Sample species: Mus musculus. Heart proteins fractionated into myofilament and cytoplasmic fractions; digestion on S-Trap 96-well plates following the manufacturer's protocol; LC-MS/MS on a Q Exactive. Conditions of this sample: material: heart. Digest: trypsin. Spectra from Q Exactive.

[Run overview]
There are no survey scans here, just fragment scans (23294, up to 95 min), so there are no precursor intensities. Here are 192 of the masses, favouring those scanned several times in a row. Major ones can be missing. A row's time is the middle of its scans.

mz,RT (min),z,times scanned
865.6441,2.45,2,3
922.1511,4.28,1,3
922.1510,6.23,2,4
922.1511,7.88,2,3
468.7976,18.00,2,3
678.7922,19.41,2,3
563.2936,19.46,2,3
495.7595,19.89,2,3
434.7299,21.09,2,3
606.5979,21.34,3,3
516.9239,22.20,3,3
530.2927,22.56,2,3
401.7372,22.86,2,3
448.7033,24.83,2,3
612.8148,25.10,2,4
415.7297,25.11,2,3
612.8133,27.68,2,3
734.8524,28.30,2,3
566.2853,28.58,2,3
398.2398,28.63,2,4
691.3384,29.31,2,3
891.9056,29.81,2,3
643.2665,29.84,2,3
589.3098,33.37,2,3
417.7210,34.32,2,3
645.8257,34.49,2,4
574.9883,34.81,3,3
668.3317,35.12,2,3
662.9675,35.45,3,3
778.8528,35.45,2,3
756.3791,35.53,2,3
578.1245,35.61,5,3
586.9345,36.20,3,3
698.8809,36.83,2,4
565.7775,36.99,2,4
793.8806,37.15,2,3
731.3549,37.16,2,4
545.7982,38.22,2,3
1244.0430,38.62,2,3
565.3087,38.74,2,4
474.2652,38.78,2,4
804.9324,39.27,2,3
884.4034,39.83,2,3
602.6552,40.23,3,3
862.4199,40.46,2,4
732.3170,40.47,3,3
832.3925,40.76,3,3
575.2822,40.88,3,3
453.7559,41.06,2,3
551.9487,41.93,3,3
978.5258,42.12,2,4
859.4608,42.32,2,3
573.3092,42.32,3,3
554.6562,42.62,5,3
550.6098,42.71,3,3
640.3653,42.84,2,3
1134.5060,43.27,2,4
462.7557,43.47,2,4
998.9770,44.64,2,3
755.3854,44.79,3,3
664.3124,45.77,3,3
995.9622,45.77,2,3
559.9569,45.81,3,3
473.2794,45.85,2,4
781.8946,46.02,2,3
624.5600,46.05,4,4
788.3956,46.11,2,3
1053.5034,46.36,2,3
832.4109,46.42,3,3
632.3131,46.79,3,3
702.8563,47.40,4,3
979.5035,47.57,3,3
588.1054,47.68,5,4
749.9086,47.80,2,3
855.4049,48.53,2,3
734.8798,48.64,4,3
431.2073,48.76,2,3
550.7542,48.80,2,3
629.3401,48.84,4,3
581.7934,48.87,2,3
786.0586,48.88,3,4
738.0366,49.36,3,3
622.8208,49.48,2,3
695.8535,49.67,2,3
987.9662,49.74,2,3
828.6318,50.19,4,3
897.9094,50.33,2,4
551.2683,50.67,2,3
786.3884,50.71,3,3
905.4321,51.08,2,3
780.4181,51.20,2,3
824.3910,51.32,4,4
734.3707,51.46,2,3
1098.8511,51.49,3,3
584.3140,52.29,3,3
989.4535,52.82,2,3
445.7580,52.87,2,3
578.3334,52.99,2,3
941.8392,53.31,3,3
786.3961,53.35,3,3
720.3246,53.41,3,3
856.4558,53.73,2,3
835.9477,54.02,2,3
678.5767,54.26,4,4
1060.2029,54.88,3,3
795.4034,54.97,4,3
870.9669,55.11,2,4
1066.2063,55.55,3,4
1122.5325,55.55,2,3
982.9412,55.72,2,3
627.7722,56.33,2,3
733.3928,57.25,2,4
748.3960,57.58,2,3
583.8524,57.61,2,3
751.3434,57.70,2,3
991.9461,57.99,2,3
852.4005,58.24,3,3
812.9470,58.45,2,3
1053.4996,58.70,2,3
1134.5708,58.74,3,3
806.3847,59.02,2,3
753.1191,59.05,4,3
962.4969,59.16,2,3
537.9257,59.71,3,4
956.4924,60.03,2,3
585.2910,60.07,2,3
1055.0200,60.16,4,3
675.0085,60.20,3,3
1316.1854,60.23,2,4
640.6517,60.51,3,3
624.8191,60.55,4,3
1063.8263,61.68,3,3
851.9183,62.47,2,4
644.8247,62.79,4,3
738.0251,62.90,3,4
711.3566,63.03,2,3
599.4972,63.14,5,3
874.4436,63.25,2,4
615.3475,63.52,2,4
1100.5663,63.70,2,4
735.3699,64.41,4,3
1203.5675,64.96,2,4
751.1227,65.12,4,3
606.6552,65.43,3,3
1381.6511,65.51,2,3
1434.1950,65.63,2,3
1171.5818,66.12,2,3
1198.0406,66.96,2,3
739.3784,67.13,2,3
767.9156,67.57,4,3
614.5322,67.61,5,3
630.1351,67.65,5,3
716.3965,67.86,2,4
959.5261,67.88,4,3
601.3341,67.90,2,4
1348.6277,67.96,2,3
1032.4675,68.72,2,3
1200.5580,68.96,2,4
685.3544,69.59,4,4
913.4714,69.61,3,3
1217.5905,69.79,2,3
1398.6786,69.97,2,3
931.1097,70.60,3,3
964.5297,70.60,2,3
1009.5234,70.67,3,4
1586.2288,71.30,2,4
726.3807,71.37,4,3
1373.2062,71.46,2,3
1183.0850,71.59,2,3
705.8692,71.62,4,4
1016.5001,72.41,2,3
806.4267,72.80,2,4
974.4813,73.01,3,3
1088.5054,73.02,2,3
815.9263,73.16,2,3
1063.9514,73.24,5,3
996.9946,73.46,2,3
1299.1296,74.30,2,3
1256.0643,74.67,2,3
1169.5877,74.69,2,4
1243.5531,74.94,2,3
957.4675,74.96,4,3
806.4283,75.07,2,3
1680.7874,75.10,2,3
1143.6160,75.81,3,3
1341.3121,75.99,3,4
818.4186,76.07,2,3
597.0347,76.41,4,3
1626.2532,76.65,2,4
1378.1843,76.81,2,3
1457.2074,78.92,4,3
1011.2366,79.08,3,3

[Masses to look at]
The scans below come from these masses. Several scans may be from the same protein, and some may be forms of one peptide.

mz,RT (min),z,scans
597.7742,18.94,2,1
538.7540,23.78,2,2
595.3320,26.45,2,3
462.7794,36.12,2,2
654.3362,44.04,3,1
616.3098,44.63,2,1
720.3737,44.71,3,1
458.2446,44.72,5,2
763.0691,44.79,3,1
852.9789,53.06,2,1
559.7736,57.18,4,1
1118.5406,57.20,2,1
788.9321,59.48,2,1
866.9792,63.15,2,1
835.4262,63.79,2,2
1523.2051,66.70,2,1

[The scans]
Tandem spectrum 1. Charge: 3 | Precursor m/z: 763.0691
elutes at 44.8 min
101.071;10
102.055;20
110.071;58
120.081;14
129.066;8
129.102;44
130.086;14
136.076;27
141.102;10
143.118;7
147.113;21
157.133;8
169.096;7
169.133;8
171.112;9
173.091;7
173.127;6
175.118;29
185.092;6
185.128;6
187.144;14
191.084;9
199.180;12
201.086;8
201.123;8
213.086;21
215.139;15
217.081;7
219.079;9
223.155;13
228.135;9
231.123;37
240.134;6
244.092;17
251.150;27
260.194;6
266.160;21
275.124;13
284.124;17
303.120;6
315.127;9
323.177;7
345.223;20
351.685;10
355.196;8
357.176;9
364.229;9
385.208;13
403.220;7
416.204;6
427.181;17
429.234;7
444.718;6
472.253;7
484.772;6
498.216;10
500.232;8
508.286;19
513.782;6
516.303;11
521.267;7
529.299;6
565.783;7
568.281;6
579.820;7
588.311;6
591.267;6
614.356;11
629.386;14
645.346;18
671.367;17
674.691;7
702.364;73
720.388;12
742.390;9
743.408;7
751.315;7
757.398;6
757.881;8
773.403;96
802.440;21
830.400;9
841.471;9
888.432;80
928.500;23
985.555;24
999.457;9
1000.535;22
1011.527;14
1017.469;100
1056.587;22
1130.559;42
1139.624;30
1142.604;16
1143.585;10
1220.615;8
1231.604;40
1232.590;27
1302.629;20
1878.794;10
Match: KHHLIINEATLEDAGHYAVR
Match confidence: very high, 99%
Other contenders: none close
Peaks accounted for: 175.118 -> y1 +R, 345.223 -> y3 +AV, 508.286 -> y4 +Y, 645.346 -> y5 +H, 323.177 -> y5^2+, 702.364 -> y6 +G, 351.685 -> y6^2+, 773.403 -> y7 +A, 888.432 -> y8 +D, 444.718 -> y8^2+, 1017.469 -> y9 +E, 1130.559 -> y10 +L, 565.783 -> y10^2+, 1231.604 -> y11 +T, 1302.629 -> y12 +A, 1011.527 -> y18^2+, 266.160 -> b2 +KH, 403.220 -> b3 +H, 516.303 -> b4 +L, 629.386 -> b5 +I, 985.555 -> b8 +INE, 1056.587 -> b9 +A, 999.457 -> y9-H2O, 500.232 -> y9-H2O^2+, 385.208 -> b3-H2O, 484.772 -> b8-NH3^2+, 1139.624 -> b10-H2O, 757.398 -> p-NH3^3+, 101.071 -> internal AG-CO, 129.066 -> internal AG, 143.118 -> internal AV-CO, 171.112 -> internal AV, 173.091 -> internal AT, 187.144 -> internal TL-CO, 201.086 -> internal EA, 215.139 -> internal TL, 223.155 -> internal HL-CO, 228.135 -> internal IN, 244.092 -> internal NE, 251.150 -> internal HL, 275.124 -> internal HH, 315.127 -> internal NEA, 357.176 -> internal INE, 102.055 -> imm(E), 110.071 -> imm(H), 136.076 -> imm(Y)

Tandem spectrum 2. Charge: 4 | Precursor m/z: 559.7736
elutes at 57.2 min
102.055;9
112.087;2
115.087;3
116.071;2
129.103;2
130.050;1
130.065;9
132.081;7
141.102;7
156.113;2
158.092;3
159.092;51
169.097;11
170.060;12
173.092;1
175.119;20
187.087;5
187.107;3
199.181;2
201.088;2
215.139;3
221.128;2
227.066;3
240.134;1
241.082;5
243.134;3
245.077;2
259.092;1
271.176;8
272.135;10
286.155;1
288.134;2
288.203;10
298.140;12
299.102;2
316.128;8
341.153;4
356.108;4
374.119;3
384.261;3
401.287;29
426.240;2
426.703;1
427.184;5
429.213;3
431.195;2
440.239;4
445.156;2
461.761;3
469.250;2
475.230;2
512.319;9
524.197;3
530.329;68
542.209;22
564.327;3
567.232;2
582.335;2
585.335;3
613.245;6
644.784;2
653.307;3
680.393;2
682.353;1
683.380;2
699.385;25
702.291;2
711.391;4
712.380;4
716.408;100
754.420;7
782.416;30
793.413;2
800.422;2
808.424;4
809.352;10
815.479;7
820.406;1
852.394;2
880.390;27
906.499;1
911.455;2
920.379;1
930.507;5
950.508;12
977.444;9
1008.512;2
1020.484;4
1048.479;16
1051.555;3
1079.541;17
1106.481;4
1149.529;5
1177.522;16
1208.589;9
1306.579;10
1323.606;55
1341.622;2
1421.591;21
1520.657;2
Match: RDS(ph)KLEAPAEEDVWEILR
Match confidence: moderate, 75%
Other contenders: anything else - very low, 25%
Peaks accounted for: 175.119 -> y1 +R, 288.203 -> y2 +L, 401.287 -> y3 +I, 530.329 -> y4 +E, 716.408 -> y5 +W, 815.479 -> y6 +V, 930.507 -> y7 +D, 272.135 -> b2 +RD, 567.232 -> b4 +S(ph)K, 809.352 -> b6 +LE, 880.390 -> b7 +A, 977.444 -> b8 +P, 1048.479 -> b9 +A, 1177.522 -> b10 +E, 1421.591 -> b12 +ED, 1520.657 -> b13 +V, 158.092 -> y1-NH3, 271.176 -> y2-NH3, 384.261 -> y3-NH3, 512.319 -> y4-H2O, 699.385 -> y5-NH3, 341.153 -> b3-H3PO4, 469.250 -> b4-H3PO4, 582.335 -> b5-H3PO4, 782.416 -> b7-H3PO4, 440.239 -> b8-H3PO4^2+, 950.508 -> b9-H3PO4, 1079.541 -> b10-H3PO4, 1208.589 -> b11-H3PO4, 644.784 -> b11-H2O^2+, 1323.606 -> b12-H3PO4, 702.291 -> b12-H2O^2+, 852.394 -> a7, 1020.484 -> a9, 1149.529 -> a10, 141.102 -> internal AP-CO, 169.097 -> internal AP, 173.092 -> internal EA-CO, 201.088 -> internal EA, 215.139 -> internal LE-CO, 227.066 -> internal ED-H2O, 240.134 -> internal APA, 241.082 -> internal EE-H2O, 243.134 -> internal LE, 245.077 -> internal ED, 259.092 -> internal EE, 286.155 -> internal VW, 288.134 -> internal WE-CO, 298.140 -> internal EAP, 316.128 -> internal WE, 356.108 -> internal EED-H2O, 374.119 -> internal EED, 427.184 -> internal PAEE, 429.213 -> internal WEI, 445.156 -> internal AEED, 542.209 -> internal PAEED, 102.055 -> imm(E), 112.087 -> imm(R-NH3), 159.092 -> imm(W)

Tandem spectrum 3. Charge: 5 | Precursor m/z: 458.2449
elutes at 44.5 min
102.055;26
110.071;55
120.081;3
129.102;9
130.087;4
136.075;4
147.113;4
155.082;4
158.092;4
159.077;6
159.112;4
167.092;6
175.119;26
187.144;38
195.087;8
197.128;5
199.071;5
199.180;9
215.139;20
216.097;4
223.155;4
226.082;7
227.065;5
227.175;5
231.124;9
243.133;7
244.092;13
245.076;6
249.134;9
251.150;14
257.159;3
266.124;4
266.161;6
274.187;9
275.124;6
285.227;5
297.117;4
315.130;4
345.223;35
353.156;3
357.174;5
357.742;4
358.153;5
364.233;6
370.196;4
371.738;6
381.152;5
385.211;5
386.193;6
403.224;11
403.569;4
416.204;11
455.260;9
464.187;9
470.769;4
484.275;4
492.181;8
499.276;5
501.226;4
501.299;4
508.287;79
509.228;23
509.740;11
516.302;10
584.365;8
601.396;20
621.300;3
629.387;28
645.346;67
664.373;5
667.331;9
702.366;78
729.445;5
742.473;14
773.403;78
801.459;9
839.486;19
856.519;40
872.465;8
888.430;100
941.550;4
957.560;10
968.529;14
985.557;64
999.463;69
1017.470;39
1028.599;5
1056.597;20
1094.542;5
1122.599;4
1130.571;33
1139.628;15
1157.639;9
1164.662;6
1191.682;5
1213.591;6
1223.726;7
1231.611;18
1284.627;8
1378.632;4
Same neutral mass as scan 1, in a different charge state and at about the same time. Recurring here: that scan's y3, y4, y5, y6, y7, y8, y9 and y11.
Match: KHHLIINEATLEDAGHYAVR
Match confidence: very high, 99%
Other contenders: none close
Peaks accounted for: 175.119 -> y1 +R, 274.187 -> y2 +V, 345.223 -> y3 +A, 508.287 -> y4 +Y, 645.346 -> y5 +H, 702.366 -> y6 +G, 773.403 -> y7 +A, 888.430 -> y8 +D, 1017.470 -> y9 +E, 1231.611 -> y11 +TL, 266.161 -> b2 +KH, 403.224 -> b3 +H, 516.302 -> b4 +L, 629.387 -> b5 +I, 742.473 -> b6 +I, 371.738 -> b6^2+, 856.519 -> b7 +N, 985.557 -> b8 +E, 1056.597 -> b9 +A, 1157.639 -> b10 +T, 158.092 -> y1-NH3, 257.159 -> y2-NH3, 999.463 -> y9-H2O, 1213.591 -> y11-H2O, 1284.627 -> y12-H2O, 249.134 -> b2-NH3, 385.211 -> b3-H2O, 386.193 -> b3-NH3, 499.276 -> b4-NH3, 839.486 -> b7-NH3, 968.529 -> b8-NH3, 484.275 -> b8-H2O^2+, 1139.628 -> b10-H2O, 601.396 -> a5, 957.560 -> a8, 1028.599 -> a9, 167.092 -> internal GH-CO, 187.144 -> internal TL-CO, 195.087 -> internal GH, 197.128 -> internal TL-H2O, 199.180 -> internal LI-CO, 215.139 -> internal TL, 216.097 -> internal NE-CO, 223.155 -> internal HL-CO, 226.082 -> internal NE-H2O, 227.065 -> internal ED-H2O, 227.175 -> internal LI, 243.133 -> internal LE, 244.092 -> internal NE, 245.076 -> internal ED, 251.150 -> internal HL, 266.124 -> internal AGH, 275.124 -> internal HH, 297.117 -> internal NEA-H2O, 315.130 -> internal NEA, 357.174 -> internal INE, 358.153 -> internal GHY, 364.233 -> internal HLI, 381.152 -> internal DAGH, 102.055 -> imm(E), 110.071 -> imm(H), 136.075 -> imm(Y)

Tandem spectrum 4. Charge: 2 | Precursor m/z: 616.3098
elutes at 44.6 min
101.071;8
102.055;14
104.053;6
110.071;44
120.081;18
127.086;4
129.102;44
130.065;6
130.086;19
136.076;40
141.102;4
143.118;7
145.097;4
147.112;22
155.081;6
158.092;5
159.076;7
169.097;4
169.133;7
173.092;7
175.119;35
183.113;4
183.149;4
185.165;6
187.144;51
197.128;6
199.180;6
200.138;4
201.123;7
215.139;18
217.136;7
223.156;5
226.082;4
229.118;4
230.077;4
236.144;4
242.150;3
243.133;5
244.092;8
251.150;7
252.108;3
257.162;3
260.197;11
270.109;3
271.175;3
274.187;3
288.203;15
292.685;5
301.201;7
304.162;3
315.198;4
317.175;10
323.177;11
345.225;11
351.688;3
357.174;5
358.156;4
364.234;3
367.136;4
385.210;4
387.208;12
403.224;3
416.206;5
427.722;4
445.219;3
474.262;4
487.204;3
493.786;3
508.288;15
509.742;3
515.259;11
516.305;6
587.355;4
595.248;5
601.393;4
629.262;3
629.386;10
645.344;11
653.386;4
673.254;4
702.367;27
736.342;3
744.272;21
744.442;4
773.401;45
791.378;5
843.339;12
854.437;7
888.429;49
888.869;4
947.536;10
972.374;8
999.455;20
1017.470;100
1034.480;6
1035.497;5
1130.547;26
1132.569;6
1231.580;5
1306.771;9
Compared with scan 1, the neutral mass is about 1055.58 Da lighter. Recurring here: scan 1's y5, y5^2+, y6, y6^2+, y7, y8, y9 and y10.
Match: TLEDAGHYAVR
Match confidence: very high, 99%
Other contenders: none close
Peaks accounted for: 175.119 -> y1 +R, 274.187 -> y2 +V, 345.225 -> y3 +A, 508.288 -> y4 +Y, 645.344 -> y5 +H, 323.177 -> y5^2+, 702.367 -> y6 +G, 351.688 -> y6^2+, 773.401 -> y7 +A, 387.208 -> y7^2+, 888.429 -> y8 +D, 1017.470 -> y9 +E, 1130.547 -> y10 +L, 215.139 -> b2 +TL, 158.092 -> y1-NH3, 257.162 -> y2-NH3, 999.455 -> y9-H2O, 197.128 -> b2-H2O, 187.144 -> a2, 243.133 -> internal LE, 244.092 -> internal DAG, 102.055 -> imm(E), 110.071 -> imm(H), 136.076 -> imm(Y)

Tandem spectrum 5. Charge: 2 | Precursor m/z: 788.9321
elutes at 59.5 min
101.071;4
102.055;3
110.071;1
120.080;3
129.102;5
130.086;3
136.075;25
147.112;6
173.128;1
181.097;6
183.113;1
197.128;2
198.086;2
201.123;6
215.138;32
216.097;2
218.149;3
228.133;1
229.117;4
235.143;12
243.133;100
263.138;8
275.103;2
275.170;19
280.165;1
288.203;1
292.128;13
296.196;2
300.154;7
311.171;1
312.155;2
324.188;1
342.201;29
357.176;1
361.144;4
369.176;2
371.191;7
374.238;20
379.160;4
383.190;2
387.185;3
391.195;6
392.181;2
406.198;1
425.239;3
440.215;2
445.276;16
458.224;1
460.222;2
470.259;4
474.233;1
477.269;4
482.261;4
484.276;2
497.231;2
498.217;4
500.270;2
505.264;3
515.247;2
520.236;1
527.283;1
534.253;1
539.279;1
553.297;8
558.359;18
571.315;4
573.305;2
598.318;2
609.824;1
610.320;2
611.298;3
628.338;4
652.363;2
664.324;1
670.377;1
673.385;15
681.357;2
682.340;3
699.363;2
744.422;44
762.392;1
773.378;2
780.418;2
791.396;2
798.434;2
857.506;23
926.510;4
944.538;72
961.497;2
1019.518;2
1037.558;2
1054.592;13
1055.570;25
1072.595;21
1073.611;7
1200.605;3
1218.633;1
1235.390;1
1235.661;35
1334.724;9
Match: LEVYQSIADLAVGAK
Match confidence: very high, 99%
Other contenders: none close
Peaks accounted for: 147.112 -> y1 +K, 218.149 -> y2 +A, 275.170 -> y3 +G, 374.238 -> y4 +V, 445.276 -> y5 +A, 558.359 -> y6 +L, 673.385 -> y7 +D, 744.422 -> y8 +A, 857.506 -> y9 +I, 944.538 -> y10 +S, 1072.595 -> y11 +Q, 1235.661 -> y12 +Y, 1334.724 -> y13 +V, 243.133 -> b2 +LE, 342.201 -> b3 +V, 505.264 -> b4 +Y, 129.102 -> y1-H2O, 130.086 -> y1-NH3, 201.123 -> y2-NH3, 1054.592 -> y11-H2O, 1055.570 -> y11-NH3, 1218.633 -> y12-NH3, 609.824 -> y12-NH3^2+, 324.188 -> b3-H2O, 215.138 -> a2, 477.269 -> a4, 780.418 -> p-NH3^2+, 198.086 -> internal QS-H2O, 216.097 -> internal QS, 228.133 -> internal AVG, 229.117 -> internal EV, 235.143 -> internal VY-CO, 263.138 -> internal VY, 292.128 -> internal YQ, 300.154 -> internal IAD, 371.191 -> internal ADLA, 379.160 -> internal YQS, 387.185 -> internal SIAD, 391.195 -> internal VYQ, 392.181 -> internal EVY, 520.236 -> internal EVYQ, 101.071 -> imm(Q), 102.055 -> imm(E), 136.075 -> imm(Y)

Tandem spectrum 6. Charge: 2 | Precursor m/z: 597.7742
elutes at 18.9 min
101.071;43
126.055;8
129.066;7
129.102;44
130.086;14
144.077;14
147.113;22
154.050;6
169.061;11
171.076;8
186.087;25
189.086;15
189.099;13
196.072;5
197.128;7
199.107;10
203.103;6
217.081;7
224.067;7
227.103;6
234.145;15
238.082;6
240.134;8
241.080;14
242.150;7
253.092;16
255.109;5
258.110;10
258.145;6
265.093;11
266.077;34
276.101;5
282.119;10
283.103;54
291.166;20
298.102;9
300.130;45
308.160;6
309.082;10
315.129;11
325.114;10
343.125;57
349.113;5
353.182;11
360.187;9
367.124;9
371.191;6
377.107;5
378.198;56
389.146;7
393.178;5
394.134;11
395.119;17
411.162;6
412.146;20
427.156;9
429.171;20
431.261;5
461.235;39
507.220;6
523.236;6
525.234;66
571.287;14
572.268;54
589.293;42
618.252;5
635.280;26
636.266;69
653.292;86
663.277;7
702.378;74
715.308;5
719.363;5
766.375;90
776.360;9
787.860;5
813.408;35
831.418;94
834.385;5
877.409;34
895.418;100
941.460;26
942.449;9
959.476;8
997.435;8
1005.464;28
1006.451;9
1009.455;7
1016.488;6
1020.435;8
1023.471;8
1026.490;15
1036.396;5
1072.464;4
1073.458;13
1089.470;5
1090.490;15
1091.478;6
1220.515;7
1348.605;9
Match: NGQEIQM(ox)SGSK
Match confidence: very high, 99%
Other contenders: none close
Peaks accounted for: 147.113 -> y1 +K, 234.145 -> y2 +S, 291.166 -> y3 +G, 378.198 -> y4 +S, 525.234 -> y5 +M(ox), 653.292 -> y6 +Q, 766.375 -> y7 +I, 895.418 -> y8 +E, 1023.471 -> y9 +Q, 300.130 -> b3 +NGQ, 429.171 -> b4 +E, 129.102 -> y1-H2O, 130.086 -> y1-NH3, 360.187 -> y4-H2O, 461.235 -> y5-CH4SO, 507.220 -> y5-H2O, 589.293 -> y6-CH4SO, 635.280 -> y6-H2O, 636.266 -> y6-NH3, 702.378 -> y7-CH4SO, 831.418 -> y8-CH4SO, 877.409 -> y8-H2O, 959.476 -> y9-CH4SO, 1005.464 -> y9-H2O, 1006.451 -> y9-NH3, 282.119 -> b3-H2O, 283.103 -> b3-NH3, 411.162 -> b4-H2O, 412.146 -> b4-NH3, 144.077 -> a2, 186.087 -> internal GQ, 242.150 -> internal IQ, 258.110 -> internal QE, 276.101 -> internal QM(ox), 315.129 -> internal GQE, 353.182 -> internal QEI-H2O, 371.191 -> internal QEI, 101.071 -> imm(Q)

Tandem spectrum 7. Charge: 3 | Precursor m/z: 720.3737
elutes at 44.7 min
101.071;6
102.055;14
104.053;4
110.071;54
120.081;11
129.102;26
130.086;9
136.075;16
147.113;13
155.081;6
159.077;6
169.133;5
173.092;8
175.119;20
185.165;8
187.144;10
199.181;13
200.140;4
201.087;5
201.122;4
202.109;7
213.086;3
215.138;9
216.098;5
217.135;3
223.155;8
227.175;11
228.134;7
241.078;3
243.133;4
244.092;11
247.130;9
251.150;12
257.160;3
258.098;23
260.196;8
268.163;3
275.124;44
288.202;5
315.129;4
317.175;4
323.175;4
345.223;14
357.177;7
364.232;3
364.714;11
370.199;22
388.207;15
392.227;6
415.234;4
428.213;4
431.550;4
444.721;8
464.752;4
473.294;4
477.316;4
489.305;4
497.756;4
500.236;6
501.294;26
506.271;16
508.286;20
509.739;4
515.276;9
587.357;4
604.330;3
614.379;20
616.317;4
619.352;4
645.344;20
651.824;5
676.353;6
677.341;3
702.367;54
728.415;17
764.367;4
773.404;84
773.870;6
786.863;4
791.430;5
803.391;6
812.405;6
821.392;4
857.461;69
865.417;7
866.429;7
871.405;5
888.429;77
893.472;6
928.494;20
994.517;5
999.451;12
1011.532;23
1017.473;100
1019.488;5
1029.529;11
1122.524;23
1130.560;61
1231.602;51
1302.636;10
Compared with scan 1, the neutral mass is about 128.09 Da lighter. Shared peaks include that scan's y7, y8, y8^2+, y9, y10, y11, y12 and y18^2+. Moved by the same mass: scan 1's b4 to 388.207 (b3 here), b5 to 501.294 (b4 here), b8 to 857.461 (b7 here), b9 to 928.494 (b8 here).
Match: HHLIINEATLEDAGHYAVR
Match confidence: very high, 99%
Other contenders: none close
Peaks accounted for: 175.119 -> y1 +R, 345.223 -> y3 +AV, 508.286 -> y4 +Y, 645.344 -> y5 +H, 323.175 -> y5^2+, 702.367 -> y6 +G, 773.404 -> y7 +A, 888.429 -> y8 +D, 444.721 -> y8^2+, 1017.473 -> y9 +E, 1130.560 -> y10 +L, 1231.602 -> y11 +T, 1302.636 -> y12 +A, 651.824 -> y12^2+, 1011.532 -> y18^2+, 275.124 -> b2 +HH, 388.207 -> b3 +L, 501.294 -> b4 +I, 251.150 -> b4^2+, 614.379 -> b5 +I, 728.415 -> b6 +N, 364.714 -> b6^2+, 857.461 -> b7 +E, 928.494 -> b8 +A, 464.752 -> b8^2+, 515.276 -> b9^2+ +T, 257.160 -> y2-NH3, 871.405 -> y8-NH3, 999.451 -> y9-H2O, 500.236 -> y9-H2O^2+, 764.367 -> y14-H2O^2+, 821.392 -> y15-NH3^2+, 370.199 -> b3-H2O, 506.271 -> b9-H2O^2+, 247.130 -> a2, 473.294 -> a4, 155.081 -> internal AT-H2O, 173.092 -> internal AT, 187.144 -> internal TL-CO, 199.181 -> internal LI-CO, 200.140 -> internal IN-CO, 201.087 -> internal EA, 215.138 -> internal TL, 216.098 -> internal NE-CO, 227.175 -> internal LI, 228.134 -> internal IN, 243.133 -> internal LE, 244.092 -> internal NE, 315.129 -> internal NEA, 357.177 -> internal INE, 364.232 -> internal HLI, 428.213 -> internal INEA, 477.316 -> internal HLII, 102.055 -> imm(E), 110.071 -> imm(H), 136.075 -> imm(Y)

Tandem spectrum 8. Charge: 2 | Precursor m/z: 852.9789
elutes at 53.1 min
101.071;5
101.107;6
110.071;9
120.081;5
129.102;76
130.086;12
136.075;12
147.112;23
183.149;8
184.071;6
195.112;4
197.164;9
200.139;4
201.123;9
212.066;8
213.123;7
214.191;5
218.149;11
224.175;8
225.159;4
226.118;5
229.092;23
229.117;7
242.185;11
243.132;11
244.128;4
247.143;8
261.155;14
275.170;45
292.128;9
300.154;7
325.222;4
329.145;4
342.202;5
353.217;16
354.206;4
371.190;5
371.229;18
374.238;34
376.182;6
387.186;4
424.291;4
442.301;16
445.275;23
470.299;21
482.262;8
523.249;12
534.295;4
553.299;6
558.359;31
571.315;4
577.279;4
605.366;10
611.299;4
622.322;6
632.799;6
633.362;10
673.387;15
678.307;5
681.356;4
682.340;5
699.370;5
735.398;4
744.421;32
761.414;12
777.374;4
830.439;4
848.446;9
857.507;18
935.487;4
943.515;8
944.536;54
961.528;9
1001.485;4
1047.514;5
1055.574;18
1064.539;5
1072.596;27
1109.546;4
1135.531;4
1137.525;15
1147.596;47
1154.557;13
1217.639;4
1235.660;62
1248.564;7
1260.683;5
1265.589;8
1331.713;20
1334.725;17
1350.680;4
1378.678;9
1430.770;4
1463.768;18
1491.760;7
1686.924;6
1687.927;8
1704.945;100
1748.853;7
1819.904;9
Against scan 5, this peptide measures about 128.09 Da heavier. The peaks in common include that scan's y6, y7, y8, y9, y10, y11, y12 and y13. Moved by the same mass: that scan's b2 to 371.229 (b3 here), b3 to 470.299 (b4 here), b4 to 633.362 (b5 here).
Match: KLEVYQSIADLAVGAK
Match confidence: very high, 99%
Other contenders: none close
Peaks accounted for: 147.112 -> y1 +K, 218.149 -> y2 +A, 275.170 -> y3 +G, 374.238 -> y4 +V, 445.275 -> y5 +A, 558.359 -> y6 +L, 673.387 -> y7 +D, 744.421 -> y8 +A, 857.507 -> y9 +I, 944.536 -> y10 +S, 1072.596 -> y11 +Q, 1235.660 -> y12 +Y, 1334.725 -> y13 +V, 1463.768 -> y14 +E, 242.185 -> b2 +KL, 371.229 -> b3 +E, 470.299 -> b4 +V, 633.362 -> b5 +Y, 761.414 -> b6 +Q, 848.446 -> b7 +S, 961.528 -> b8 +I, 1147.596 -> b10 +AD, 1260.683 -> b11 +L, 1331.713 -> b12 +A, 129.102 -> y1-H2O, 130.086 -> y1-NH3, 200.139 -> y2-H2O, 201.123 -> y2-NH3, 1055.574 -> y11-NH3, 1217.639 -> y12-H2O, 224.175 -> b2-H2O, 225.159 -> b2-NH3, 353.217 -> b3-H2O, 830.439 -> b7-H2O, 943.515 -> b8-H2O, 735.398 -> b14-H2O^2+, 101.107 -> a1, 214.191 -> a2, 442.301 -> a4, 605.366 -> a5, 1704.945 -> p, 229.117 -> internal EV, 243.132 -> internal LE, 292.128 -> internal YQ, 300.154 -> internal IAD, 342.202 -> internal LEV, 371.190 -> internal ADLA, 387.186 -> internal SIAD, 101.071 -> imm(Q), 136.075 -> imm(Y)

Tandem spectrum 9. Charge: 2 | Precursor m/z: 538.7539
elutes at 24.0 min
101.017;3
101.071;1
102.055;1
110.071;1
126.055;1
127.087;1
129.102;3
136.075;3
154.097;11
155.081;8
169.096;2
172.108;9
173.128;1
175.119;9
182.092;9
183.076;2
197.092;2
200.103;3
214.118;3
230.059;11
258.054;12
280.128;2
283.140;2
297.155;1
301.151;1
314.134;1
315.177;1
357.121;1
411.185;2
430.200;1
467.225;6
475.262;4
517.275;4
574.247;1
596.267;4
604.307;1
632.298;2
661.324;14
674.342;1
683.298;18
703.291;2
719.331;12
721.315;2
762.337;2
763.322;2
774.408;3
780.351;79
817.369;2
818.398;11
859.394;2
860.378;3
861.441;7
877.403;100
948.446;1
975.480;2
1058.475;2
Match: QAPPSEYER
Match confidence: very high, 99%
Other contenders: none close
Peaks accounted for: 175.119 -> y1 +R, 467.225 -> y3 +YE, 596.267 -> y4 +E, 683.298 -> y5 +S, 780.351 -> y6 +P, 877.403 -> y7 +P, 948.446 -> y8 +A, 200.103 -> b2 +QA, 297.155 -> b3 +P, 762.337 -> y6-H2O, 763.322 -> y6-NH3, 859.394 -> y7-H2O, 860.378 -> y7-NH3, 430.200 -> y7-H2O^2+, 182.092 -> b2-H2O, 183.076 -> b2-NH3, 280.128 -> b3-NH3, 101.071 -> a1, 172.108 -> a2, 169.096 -> internal AP, 314.134 -> internal PSE, 411.185 -> internal PPSE, 574.247 -> internal PPSEY, 703.291 -> internal PPSEYE, 102.055 -> imm(E), 136.075 -> imm(Y)
Likely co-fragmented peptide: VNSLGETAQR/2 at m/z 537.78, with 214.118 -> b2, 301.151 -> b3, 475.262 -> y4, 604.307 -> y5, 661.324 -> y6, 774.408 -> y7, 861.441 -> y8, 975.480 -> y9

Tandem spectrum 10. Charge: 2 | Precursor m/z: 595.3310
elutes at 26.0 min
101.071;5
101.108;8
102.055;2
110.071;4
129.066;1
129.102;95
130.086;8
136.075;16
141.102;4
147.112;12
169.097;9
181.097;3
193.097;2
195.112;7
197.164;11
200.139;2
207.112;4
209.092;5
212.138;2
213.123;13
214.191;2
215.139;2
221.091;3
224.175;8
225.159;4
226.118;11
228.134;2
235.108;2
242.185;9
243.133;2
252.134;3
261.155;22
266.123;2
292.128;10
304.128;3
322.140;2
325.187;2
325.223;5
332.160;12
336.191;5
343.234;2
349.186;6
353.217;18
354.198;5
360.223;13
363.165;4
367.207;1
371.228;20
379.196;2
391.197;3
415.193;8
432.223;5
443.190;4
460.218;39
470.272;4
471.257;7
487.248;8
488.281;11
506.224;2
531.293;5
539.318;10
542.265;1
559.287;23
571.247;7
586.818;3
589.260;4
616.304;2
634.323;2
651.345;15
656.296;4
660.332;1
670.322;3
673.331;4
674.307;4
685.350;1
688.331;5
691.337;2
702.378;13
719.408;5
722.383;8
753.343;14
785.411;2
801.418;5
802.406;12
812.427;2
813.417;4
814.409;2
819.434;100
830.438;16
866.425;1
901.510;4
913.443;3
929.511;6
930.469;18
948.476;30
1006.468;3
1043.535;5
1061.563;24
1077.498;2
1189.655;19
Match: KLEPAYQVNK
Match confidence: very high, 99%
Other contenders: none close
Peaks accounted for: 147.112 -> y1 +K, 261.155 -> y2 +N, 360.223 -> y3 +V, 488.281 -> y4 +Q, 651.345 -> y5 +Y, 722.383 -> y6 +A, 819.434 -> y7 +P, 948.476 -> y8 +E, 1061.563 -> y9 +L, 242.185 -> b2 +KL, 371.228 -> b3 +E, 539.318 -> b5 +PA, 702.378 -> b6 +Y, 830.438 -> b7 +Q, 929.511 -> b8 +V, 129.102 -> y1-H2O, 130.086 -> y1-NH3, 470.272 -> y4-H2O, 471.257 -> y4-NH3, 634.323 -> y5-NH3, 802.406 -> y7-NH3, 930.469 -> y8-H2O, 224.175 -> b2-H2O, 225.159 -> b2-NH3, 353.217 -> b3-H2O, 354.198 -> b3-NH3, 685.350 -> b6-NH3, 812.427 -> b7-H2O, 813.417 -> b7-NH3, 101.108 -> a1, 214.191 -> a2, 343.234 -> a3, 901.510 -> a8, 586.818 -> p-NH3^2+, 1189.655 -> p, 141.102 -> internal PA-CO, 169.097 -> internal PA, 200.139 -> internal QV-CO, 207.112 -> internal AY-CO, 215.139 -> internal LE-CO, 228.134 -> internal QV, 235.108 -> internal AY, 243.133 -> internal LE, 292.128 -> internal YQ, 332.160 -> internal PAY, 363.165 -> internal AYQ, 391.197 -> internal YQV, 460.218 -> internal PAYQ, 559.287 -> internal PAYQV, 673.331 -> internal PAYQVN, 101.071 -> imm(Q), 102.055 -> imm(E), 136.075 -> imm(Y)

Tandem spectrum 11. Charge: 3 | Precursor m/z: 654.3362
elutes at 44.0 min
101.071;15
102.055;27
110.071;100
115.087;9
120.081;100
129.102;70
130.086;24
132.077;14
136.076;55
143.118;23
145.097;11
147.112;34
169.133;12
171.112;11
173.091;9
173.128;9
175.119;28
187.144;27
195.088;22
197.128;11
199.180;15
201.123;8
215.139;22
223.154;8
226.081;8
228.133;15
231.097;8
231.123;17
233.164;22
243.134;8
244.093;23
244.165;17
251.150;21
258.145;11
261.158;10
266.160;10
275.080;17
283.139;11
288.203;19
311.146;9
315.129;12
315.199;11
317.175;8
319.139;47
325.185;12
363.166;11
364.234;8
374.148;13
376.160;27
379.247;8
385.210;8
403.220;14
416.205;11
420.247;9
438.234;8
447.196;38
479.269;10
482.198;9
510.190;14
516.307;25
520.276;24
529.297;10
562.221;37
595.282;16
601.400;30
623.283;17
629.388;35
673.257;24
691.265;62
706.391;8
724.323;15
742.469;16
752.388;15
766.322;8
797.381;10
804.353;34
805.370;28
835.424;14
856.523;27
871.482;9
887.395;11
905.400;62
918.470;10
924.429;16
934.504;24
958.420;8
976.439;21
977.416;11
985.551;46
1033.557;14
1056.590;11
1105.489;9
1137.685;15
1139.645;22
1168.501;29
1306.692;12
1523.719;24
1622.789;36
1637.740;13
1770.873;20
Relative to scan 1, this peptide measures about 326.20 Da lighter. Shared peaks include scan 1's b2, b3, b4, b5, b8 and b9. Shifted by that mass: that scan's y5 to 319.139 (y2 here), y6 to 376.160 (y3 here), y7 to 447.196 (y4 here), y8 to 562.221 (y5 here), y9 to 691.265 (y6 here).
Match: KHHLIINEATLEDAGHY
Match confidence: very high, 99%
Other contenders: none close
Peaks accounted for: 319.139 -> y2 +HY, 376.160 -> y3 +G, 447.196 -> y4 +A, 562.221 -> y5 +D, 691.265 -> y6 +E, 804.353 -> y7 +L, 905.400 -> y8 +T, 976.439 -> y9 +A, 1105.489 -> y10 +E, 266.160 -> b2 +KH, 403.220 -> b3 +H, 516.307 -> b4 +L, 629.388 -> b5 +I, 315.199 -> b5^2+, 742.469 -> b6 +I, 856.523 -> b7 +N, 985.551 -> b8 +E, 1056.590 -> b9 +A, 673.257 -> y6-H2O, 887.395 -> y8-H2O, 958.420 -> y9-H2O, 385.210 -> b3-H2O, 420.247 -> b7-NH3^2+, 1139.645 -> b10-H2O, 244.093 -> internal DAG, 315.129 -> internal NEA, 364.234 -> internal HLI, 102.055 -> imm(E), 110.071 -> imm(H), 136.076 -> imm(Y)

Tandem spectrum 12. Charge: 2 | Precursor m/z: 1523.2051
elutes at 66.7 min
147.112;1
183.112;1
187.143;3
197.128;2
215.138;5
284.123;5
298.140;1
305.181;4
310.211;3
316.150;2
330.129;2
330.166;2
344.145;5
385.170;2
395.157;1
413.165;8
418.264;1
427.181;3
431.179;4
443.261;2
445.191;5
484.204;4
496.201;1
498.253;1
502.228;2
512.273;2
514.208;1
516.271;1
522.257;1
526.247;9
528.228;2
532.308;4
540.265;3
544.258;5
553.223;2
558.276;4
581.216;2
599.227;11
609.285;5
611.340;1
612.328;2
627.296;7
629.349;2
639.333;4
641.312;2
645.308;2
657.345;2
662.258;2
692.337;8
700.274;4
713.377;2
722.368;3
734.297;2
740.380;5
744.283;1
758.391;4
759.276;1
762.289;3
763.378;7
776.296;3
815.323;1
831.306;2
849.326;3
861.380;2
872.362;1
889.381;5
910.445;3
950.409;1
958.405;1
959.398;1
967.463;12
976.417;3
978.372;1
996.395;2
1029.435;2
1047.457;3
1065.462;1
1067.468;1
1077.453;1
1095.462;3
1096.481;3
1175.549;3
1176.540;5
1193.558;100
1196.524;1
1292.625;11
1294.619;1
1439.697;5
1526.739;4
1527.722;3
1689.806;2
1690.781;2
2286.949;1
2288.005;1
Match: LTIDDVTPADEADYSFVPEGFAC(cam)NLSAK
Match confidence: very high, 99%
Other contenders: none close
Peaks accounted for: 147.112 -> y1 +K, 305.181 -> y3 +SA, 418.264 -> y4 +L, 532.308 -> y5 +N, 692.337 -> y6 +C(cam), 763.378 -> y7 +A, 910.445 -> y8 +F, 967.463 -> y9 +G, 1193.558 -> y11 +PE, 1292.625 -> y12 +V, 1439.697 -> y13 +F, 1526.739 -> y14 +S, 2288.005 -> y21, 215.138 -> b2 +LT, 558.276 -> b5 +IDD, 657.345 -> b6 +V, 758.391 -> b7 +T, 1175.549 -> y11-H2O, 1176.540 -> y11-NH3, 197.128 -> b2-H2O, 310.211 -> b3-H2O, 540.265 -> b5-H2O, 639.333 -> b6-H2O, 740.380 -> b7-H2O, 187.143 -> a2, 629.349 -> a6, 284.123 -> internal PAD, 298.140 -> internal DVT-H2O, 316.150 -> internal DVT, 330.129 -> internal DDV, 330.166 -> internal TID, 344.145 -> internal IDD, 385.170 -> internal TPAD, 413.165 -> internal PADE, 431.179 -> internal DDVT, 445.191 -> internal TIDD, 484.204 -> internal PADEA, 502.228 -> internal PEGFA, 599.227 -> internal PADEAD, 662.258 -> internal PEGFAC(cam)

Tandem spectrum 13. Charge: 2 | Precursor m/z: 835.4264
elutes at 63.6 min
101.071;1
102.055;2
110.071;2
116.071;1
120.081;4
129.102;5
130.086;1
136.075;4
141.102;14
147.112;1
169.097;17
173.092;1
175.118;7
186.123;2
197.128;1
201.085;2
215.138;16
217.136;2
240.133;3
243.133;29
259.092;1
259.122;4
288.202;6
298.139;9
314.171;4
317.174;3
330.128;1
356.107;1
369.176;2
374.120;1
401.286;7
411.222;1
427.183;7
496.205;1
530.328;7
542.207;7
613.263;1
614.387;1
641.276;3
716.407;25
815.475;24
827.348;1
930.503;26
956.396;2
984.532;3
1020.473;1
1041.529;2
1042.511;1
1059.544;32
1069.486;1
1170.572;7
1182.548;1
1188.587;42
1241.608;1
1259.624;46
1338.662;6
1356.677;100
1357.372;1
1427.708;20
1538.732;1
Match: LEAPAEEDVWEILR
Match confidence: very high, 99%
Other contenders: none close
Peaks accounted for: 175.118 -> y1 +R, 288.202 -> y2 +L, 401.286 -> y3 +I, 530.328 -> y4 +E, 716.407 -> y5 +W, 815.475 -> y6 +V, 930.503 -> y7 +D, 1059.544 -> y8 +E, 1188.587 -> y9 +E, 1259.624 -> y10 +A, 1356.677 -> y11 +P, 1427.708 -> y12 +A, 243.133 -> b2 +LE, 314.171 -> b3 +A, 411.222 -> b4 +P, 1041.529 -> y8-H2O, 1042.511 -> y8-NH3, 1170.572 -> y9-H2O, 1241.608 -> y10-H2O, 1338.662 -> y11-H2O, 1538.732 -> y13-H2O, 215.138 -> a2, 141.102 -> internal AP-CO, 169.097 -> internal AP, 173.092 -> internal EA-CO, 201.085 -> internal EA, 240.133 -> internal APA, 259.092 -> internal EE, 298.139 -> internal EAP, 330.128 -> internal AEE, 356.107 -> internal EED-H2O, 369.176 -> internal EAPA, 374.120 -> internal EED, 427.183 -> internal PAEE, 542.207 -> internal PAEED, 641.276 -> internal PAEEDV, 102.055 -> imm(E)

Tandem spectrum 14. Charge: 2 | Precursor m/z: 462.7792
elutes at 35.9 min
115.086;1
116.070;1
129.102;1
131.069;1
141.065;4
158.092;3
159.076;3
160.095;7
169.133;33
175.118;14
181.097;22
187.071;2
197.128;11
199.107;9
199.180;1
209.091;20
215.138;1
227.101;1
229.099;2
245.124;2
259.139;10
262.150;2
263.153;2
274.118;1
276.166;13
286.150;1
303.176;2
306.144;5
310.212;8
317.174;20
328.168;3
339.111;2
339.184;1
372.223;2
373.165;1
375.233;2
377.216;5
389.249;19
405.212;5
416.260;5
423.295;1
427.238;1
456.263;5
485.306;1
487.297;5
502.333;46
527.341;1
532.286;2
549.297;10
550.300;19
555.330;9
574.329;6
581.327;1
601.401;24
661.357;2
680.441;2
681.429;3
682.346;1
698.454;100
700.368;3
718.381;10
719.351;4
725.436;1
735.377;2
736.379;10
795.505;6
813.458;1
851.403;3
Match: EPPVLITR
Match confidence: very high, 99%
Other contenders: none close
Peaks accounted for: 175.118 -> y1 +R, 276.166 -> y2 +T, 389.249 -> y3 +I, 502.333 -> y4 +L, 601.401 -> y5 +V, 698.454 -> y6 +P, 795.505 -> y7 +P, 227.101 -> b2 +EP, 158.092 -> y1-NH3, 259.139 -> y2-NH3, 372.223 -> y3-NH3, 485.306 -> y4-NH3, 680.441 -> y6-H2O, 681.429 -> y6-NH3, 209.091 -> b2-H2O, 306.144 -> b3-H2O, 405.212 -> b4-H2O, 199.107 -> a2, 169.133 -> internal PV-CO, 197.128 -> internal PV, 215.138 -> internal IT, 310.212 -> internal PVL, 423.295 -> internal PVLI

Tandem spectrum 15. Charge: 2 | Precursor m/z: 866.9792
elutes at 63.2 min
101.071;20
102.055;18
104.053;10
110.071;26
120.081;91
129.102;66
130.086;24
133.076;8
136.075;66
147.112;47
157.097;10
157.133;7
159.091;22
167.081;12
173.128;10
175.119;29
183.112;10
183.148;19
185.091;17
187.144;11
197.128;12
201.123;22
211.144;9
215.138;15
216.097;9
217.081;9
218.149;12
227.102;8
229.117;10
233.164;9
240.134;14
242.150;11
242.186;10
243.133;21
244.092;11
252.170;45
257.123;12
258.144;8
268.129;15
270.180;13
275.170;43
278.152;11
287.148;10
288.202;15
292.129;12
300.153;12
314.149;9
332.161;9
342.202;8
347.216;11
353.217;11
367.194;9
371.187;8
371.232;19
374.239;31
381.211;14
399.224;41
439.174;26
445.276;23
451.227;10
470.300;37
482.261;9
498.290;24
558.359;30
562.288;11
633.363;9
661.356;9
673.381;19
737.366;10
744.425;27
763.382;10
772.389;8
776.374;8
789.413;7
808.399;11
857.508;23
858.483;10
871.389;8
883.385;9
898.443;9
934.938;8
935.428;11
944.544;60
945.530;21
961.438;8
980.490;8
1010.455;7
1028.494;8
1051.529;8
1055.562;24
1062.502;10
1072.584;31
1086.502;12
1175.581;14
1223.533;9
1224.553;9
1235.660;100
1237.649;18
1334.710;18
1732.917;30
Against scan 8, this peptide measures about 28.00 Da heavier. Recurring here: that scan's y6, y7, y8, y9, y10, y11, y12 and y13. Moved by the same mass: that scan's b2 to 270.180, b3 to 399.224, b4 to 498.290, b5 to 661.356, b6 to 789.413.
Match: (fo)-KLEVYQSIADLAVGAK
Match confidence: high, 90%
Other contenders: none close
Peaks accounted for: 147.112 -> y1 +K, 218.149 -> y2 +A, 275.170 -> y3 +G, 374.239 -> y4 +V, 445.276 -> y5 +A, 558.359 -> y6 +L, 673.381 -> y7 +D, 744.425 -> y8 +A, 857.508 -> y9 +I, 944.544 -> y10 +S, 1072.584 -> y11 +Q, 1235.660 -> y12 +Y, 1334.710 -> y13 +V, 157.097 -> b1 +(fo)-K, 270.180 -> b2 +L, 399.224 -> b3 +E, 498.290 -> b4 +V, 661.356 -> b5 +Y, 789.413 -> b6 +Q, 1175.581 -> b10, 130.086 -> y1-NH3, 201.123 -> y2-NH3, 258.144 -> y3-NH3, 1055.562 -> y11-NH3, 252.170 -> b2-H2O, 381.211 -> b3-H2O, 772.389 -> b6-NH3, 129.102 -> a1, 242.186 -> a2, 371.232 -> a3, 633.363 -> a5, 215.138 -> internal LE-CO, 216.097 -> internal QS, 229.117 -> internal EV, 243.133 -> internal LE, 292.129 -> internal YQ, 300.153 -> internal IAD, 342.202 -> internal LEV, 101.071 -> imm(Q), 102.055 -> imm(E), 136.075 -> imm(Y)

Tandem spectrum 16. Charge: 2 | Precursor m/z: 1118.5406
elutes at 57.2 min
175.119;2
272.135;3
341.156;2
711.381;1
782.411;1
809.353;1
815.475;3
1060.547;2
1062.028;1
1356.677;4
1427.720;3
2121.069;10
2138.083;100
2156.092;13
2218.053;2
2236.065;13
Compared with scan 13, the neutral mass is about 566.23 Da heavier. Shared peaks include scan 13's y1, y6, y11 and y12. Moved by the same mass: that scan's b2 to 809.353 (b6 here).
Match: RDS(ph)KLEAPAEEDVWEILR
Match confidence: high, 90%
Other contenders: none close
Peaks accounted for: 175.119 -> y1 +R, 815.475 -> y6, 1356.677 -> y11, 1427.720 -> y12 +A, 272.135 -> b2 +RD, 809.353 -> b6, 341.156 -> b3-H3PO4, 711.381 -> b6-H3PO4, 782.411 -> b7-H3PO4, 2236.065 -> p

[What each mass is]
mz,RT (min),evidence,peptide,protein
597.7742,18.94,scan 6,NGQEIQM(ox)SGSK,Mybpc3
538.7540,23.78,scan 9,QAPPSEYER,Mybpc3
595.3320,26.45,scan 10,KLEPAYQVNK,Mybpc3
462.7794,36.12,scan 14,EPPVLITR,Mybpc3
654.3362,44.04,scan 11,KHHLIINEATLEDAGHY,Mybpc3
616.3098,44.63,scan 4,TLEDAGHYAVR,Mybpc3
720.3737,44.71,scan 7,HHLIINEATLEDAGHYAVR,Mybpc3
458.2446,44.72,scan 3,KHHLIINEATLEDAGHYAVR,Mybpc3
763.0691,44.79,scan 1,KHHLIINEATLEDAGHYAVR,Mybpc3
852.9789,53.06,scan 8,KLEVYQSIADLAVGAK,Mybpc3
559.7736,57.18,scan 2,RDS(ph)KLEAPAEEDVWEILR (uncertain),"Mybpc3, if the peptide is right"
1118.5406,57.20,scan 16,RDS(ph)KLEAPAEEDVWEILR,Mybpc3
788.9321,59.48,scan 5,LEVYQSIADLAVGAK,Mybpc3
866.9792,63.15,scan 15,(fo)-KLEVYQSIADLAVGAK,Mybpc3
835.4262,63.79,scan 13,LEAPAEEDVWEILR,Mybpc3
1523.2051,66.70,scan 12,LTIDDVTPADEADYSFVPEGFAC(cam)NLSAK,Mybpc3

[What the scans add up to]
- Scans 1, 3, 4, 5, 6, 7, 8, 9, 10, 11, 12, 13, 14, 15 and 16: 13 peptides of Myosin-binding protein C, cardiac-type (Mybpc3, O70468). These scans cover residues 305-331, 364-373, 395-405, 447-454, 505-524, 540-555 and 597-624 of its 1270 residues. Scan 2 may belong here too.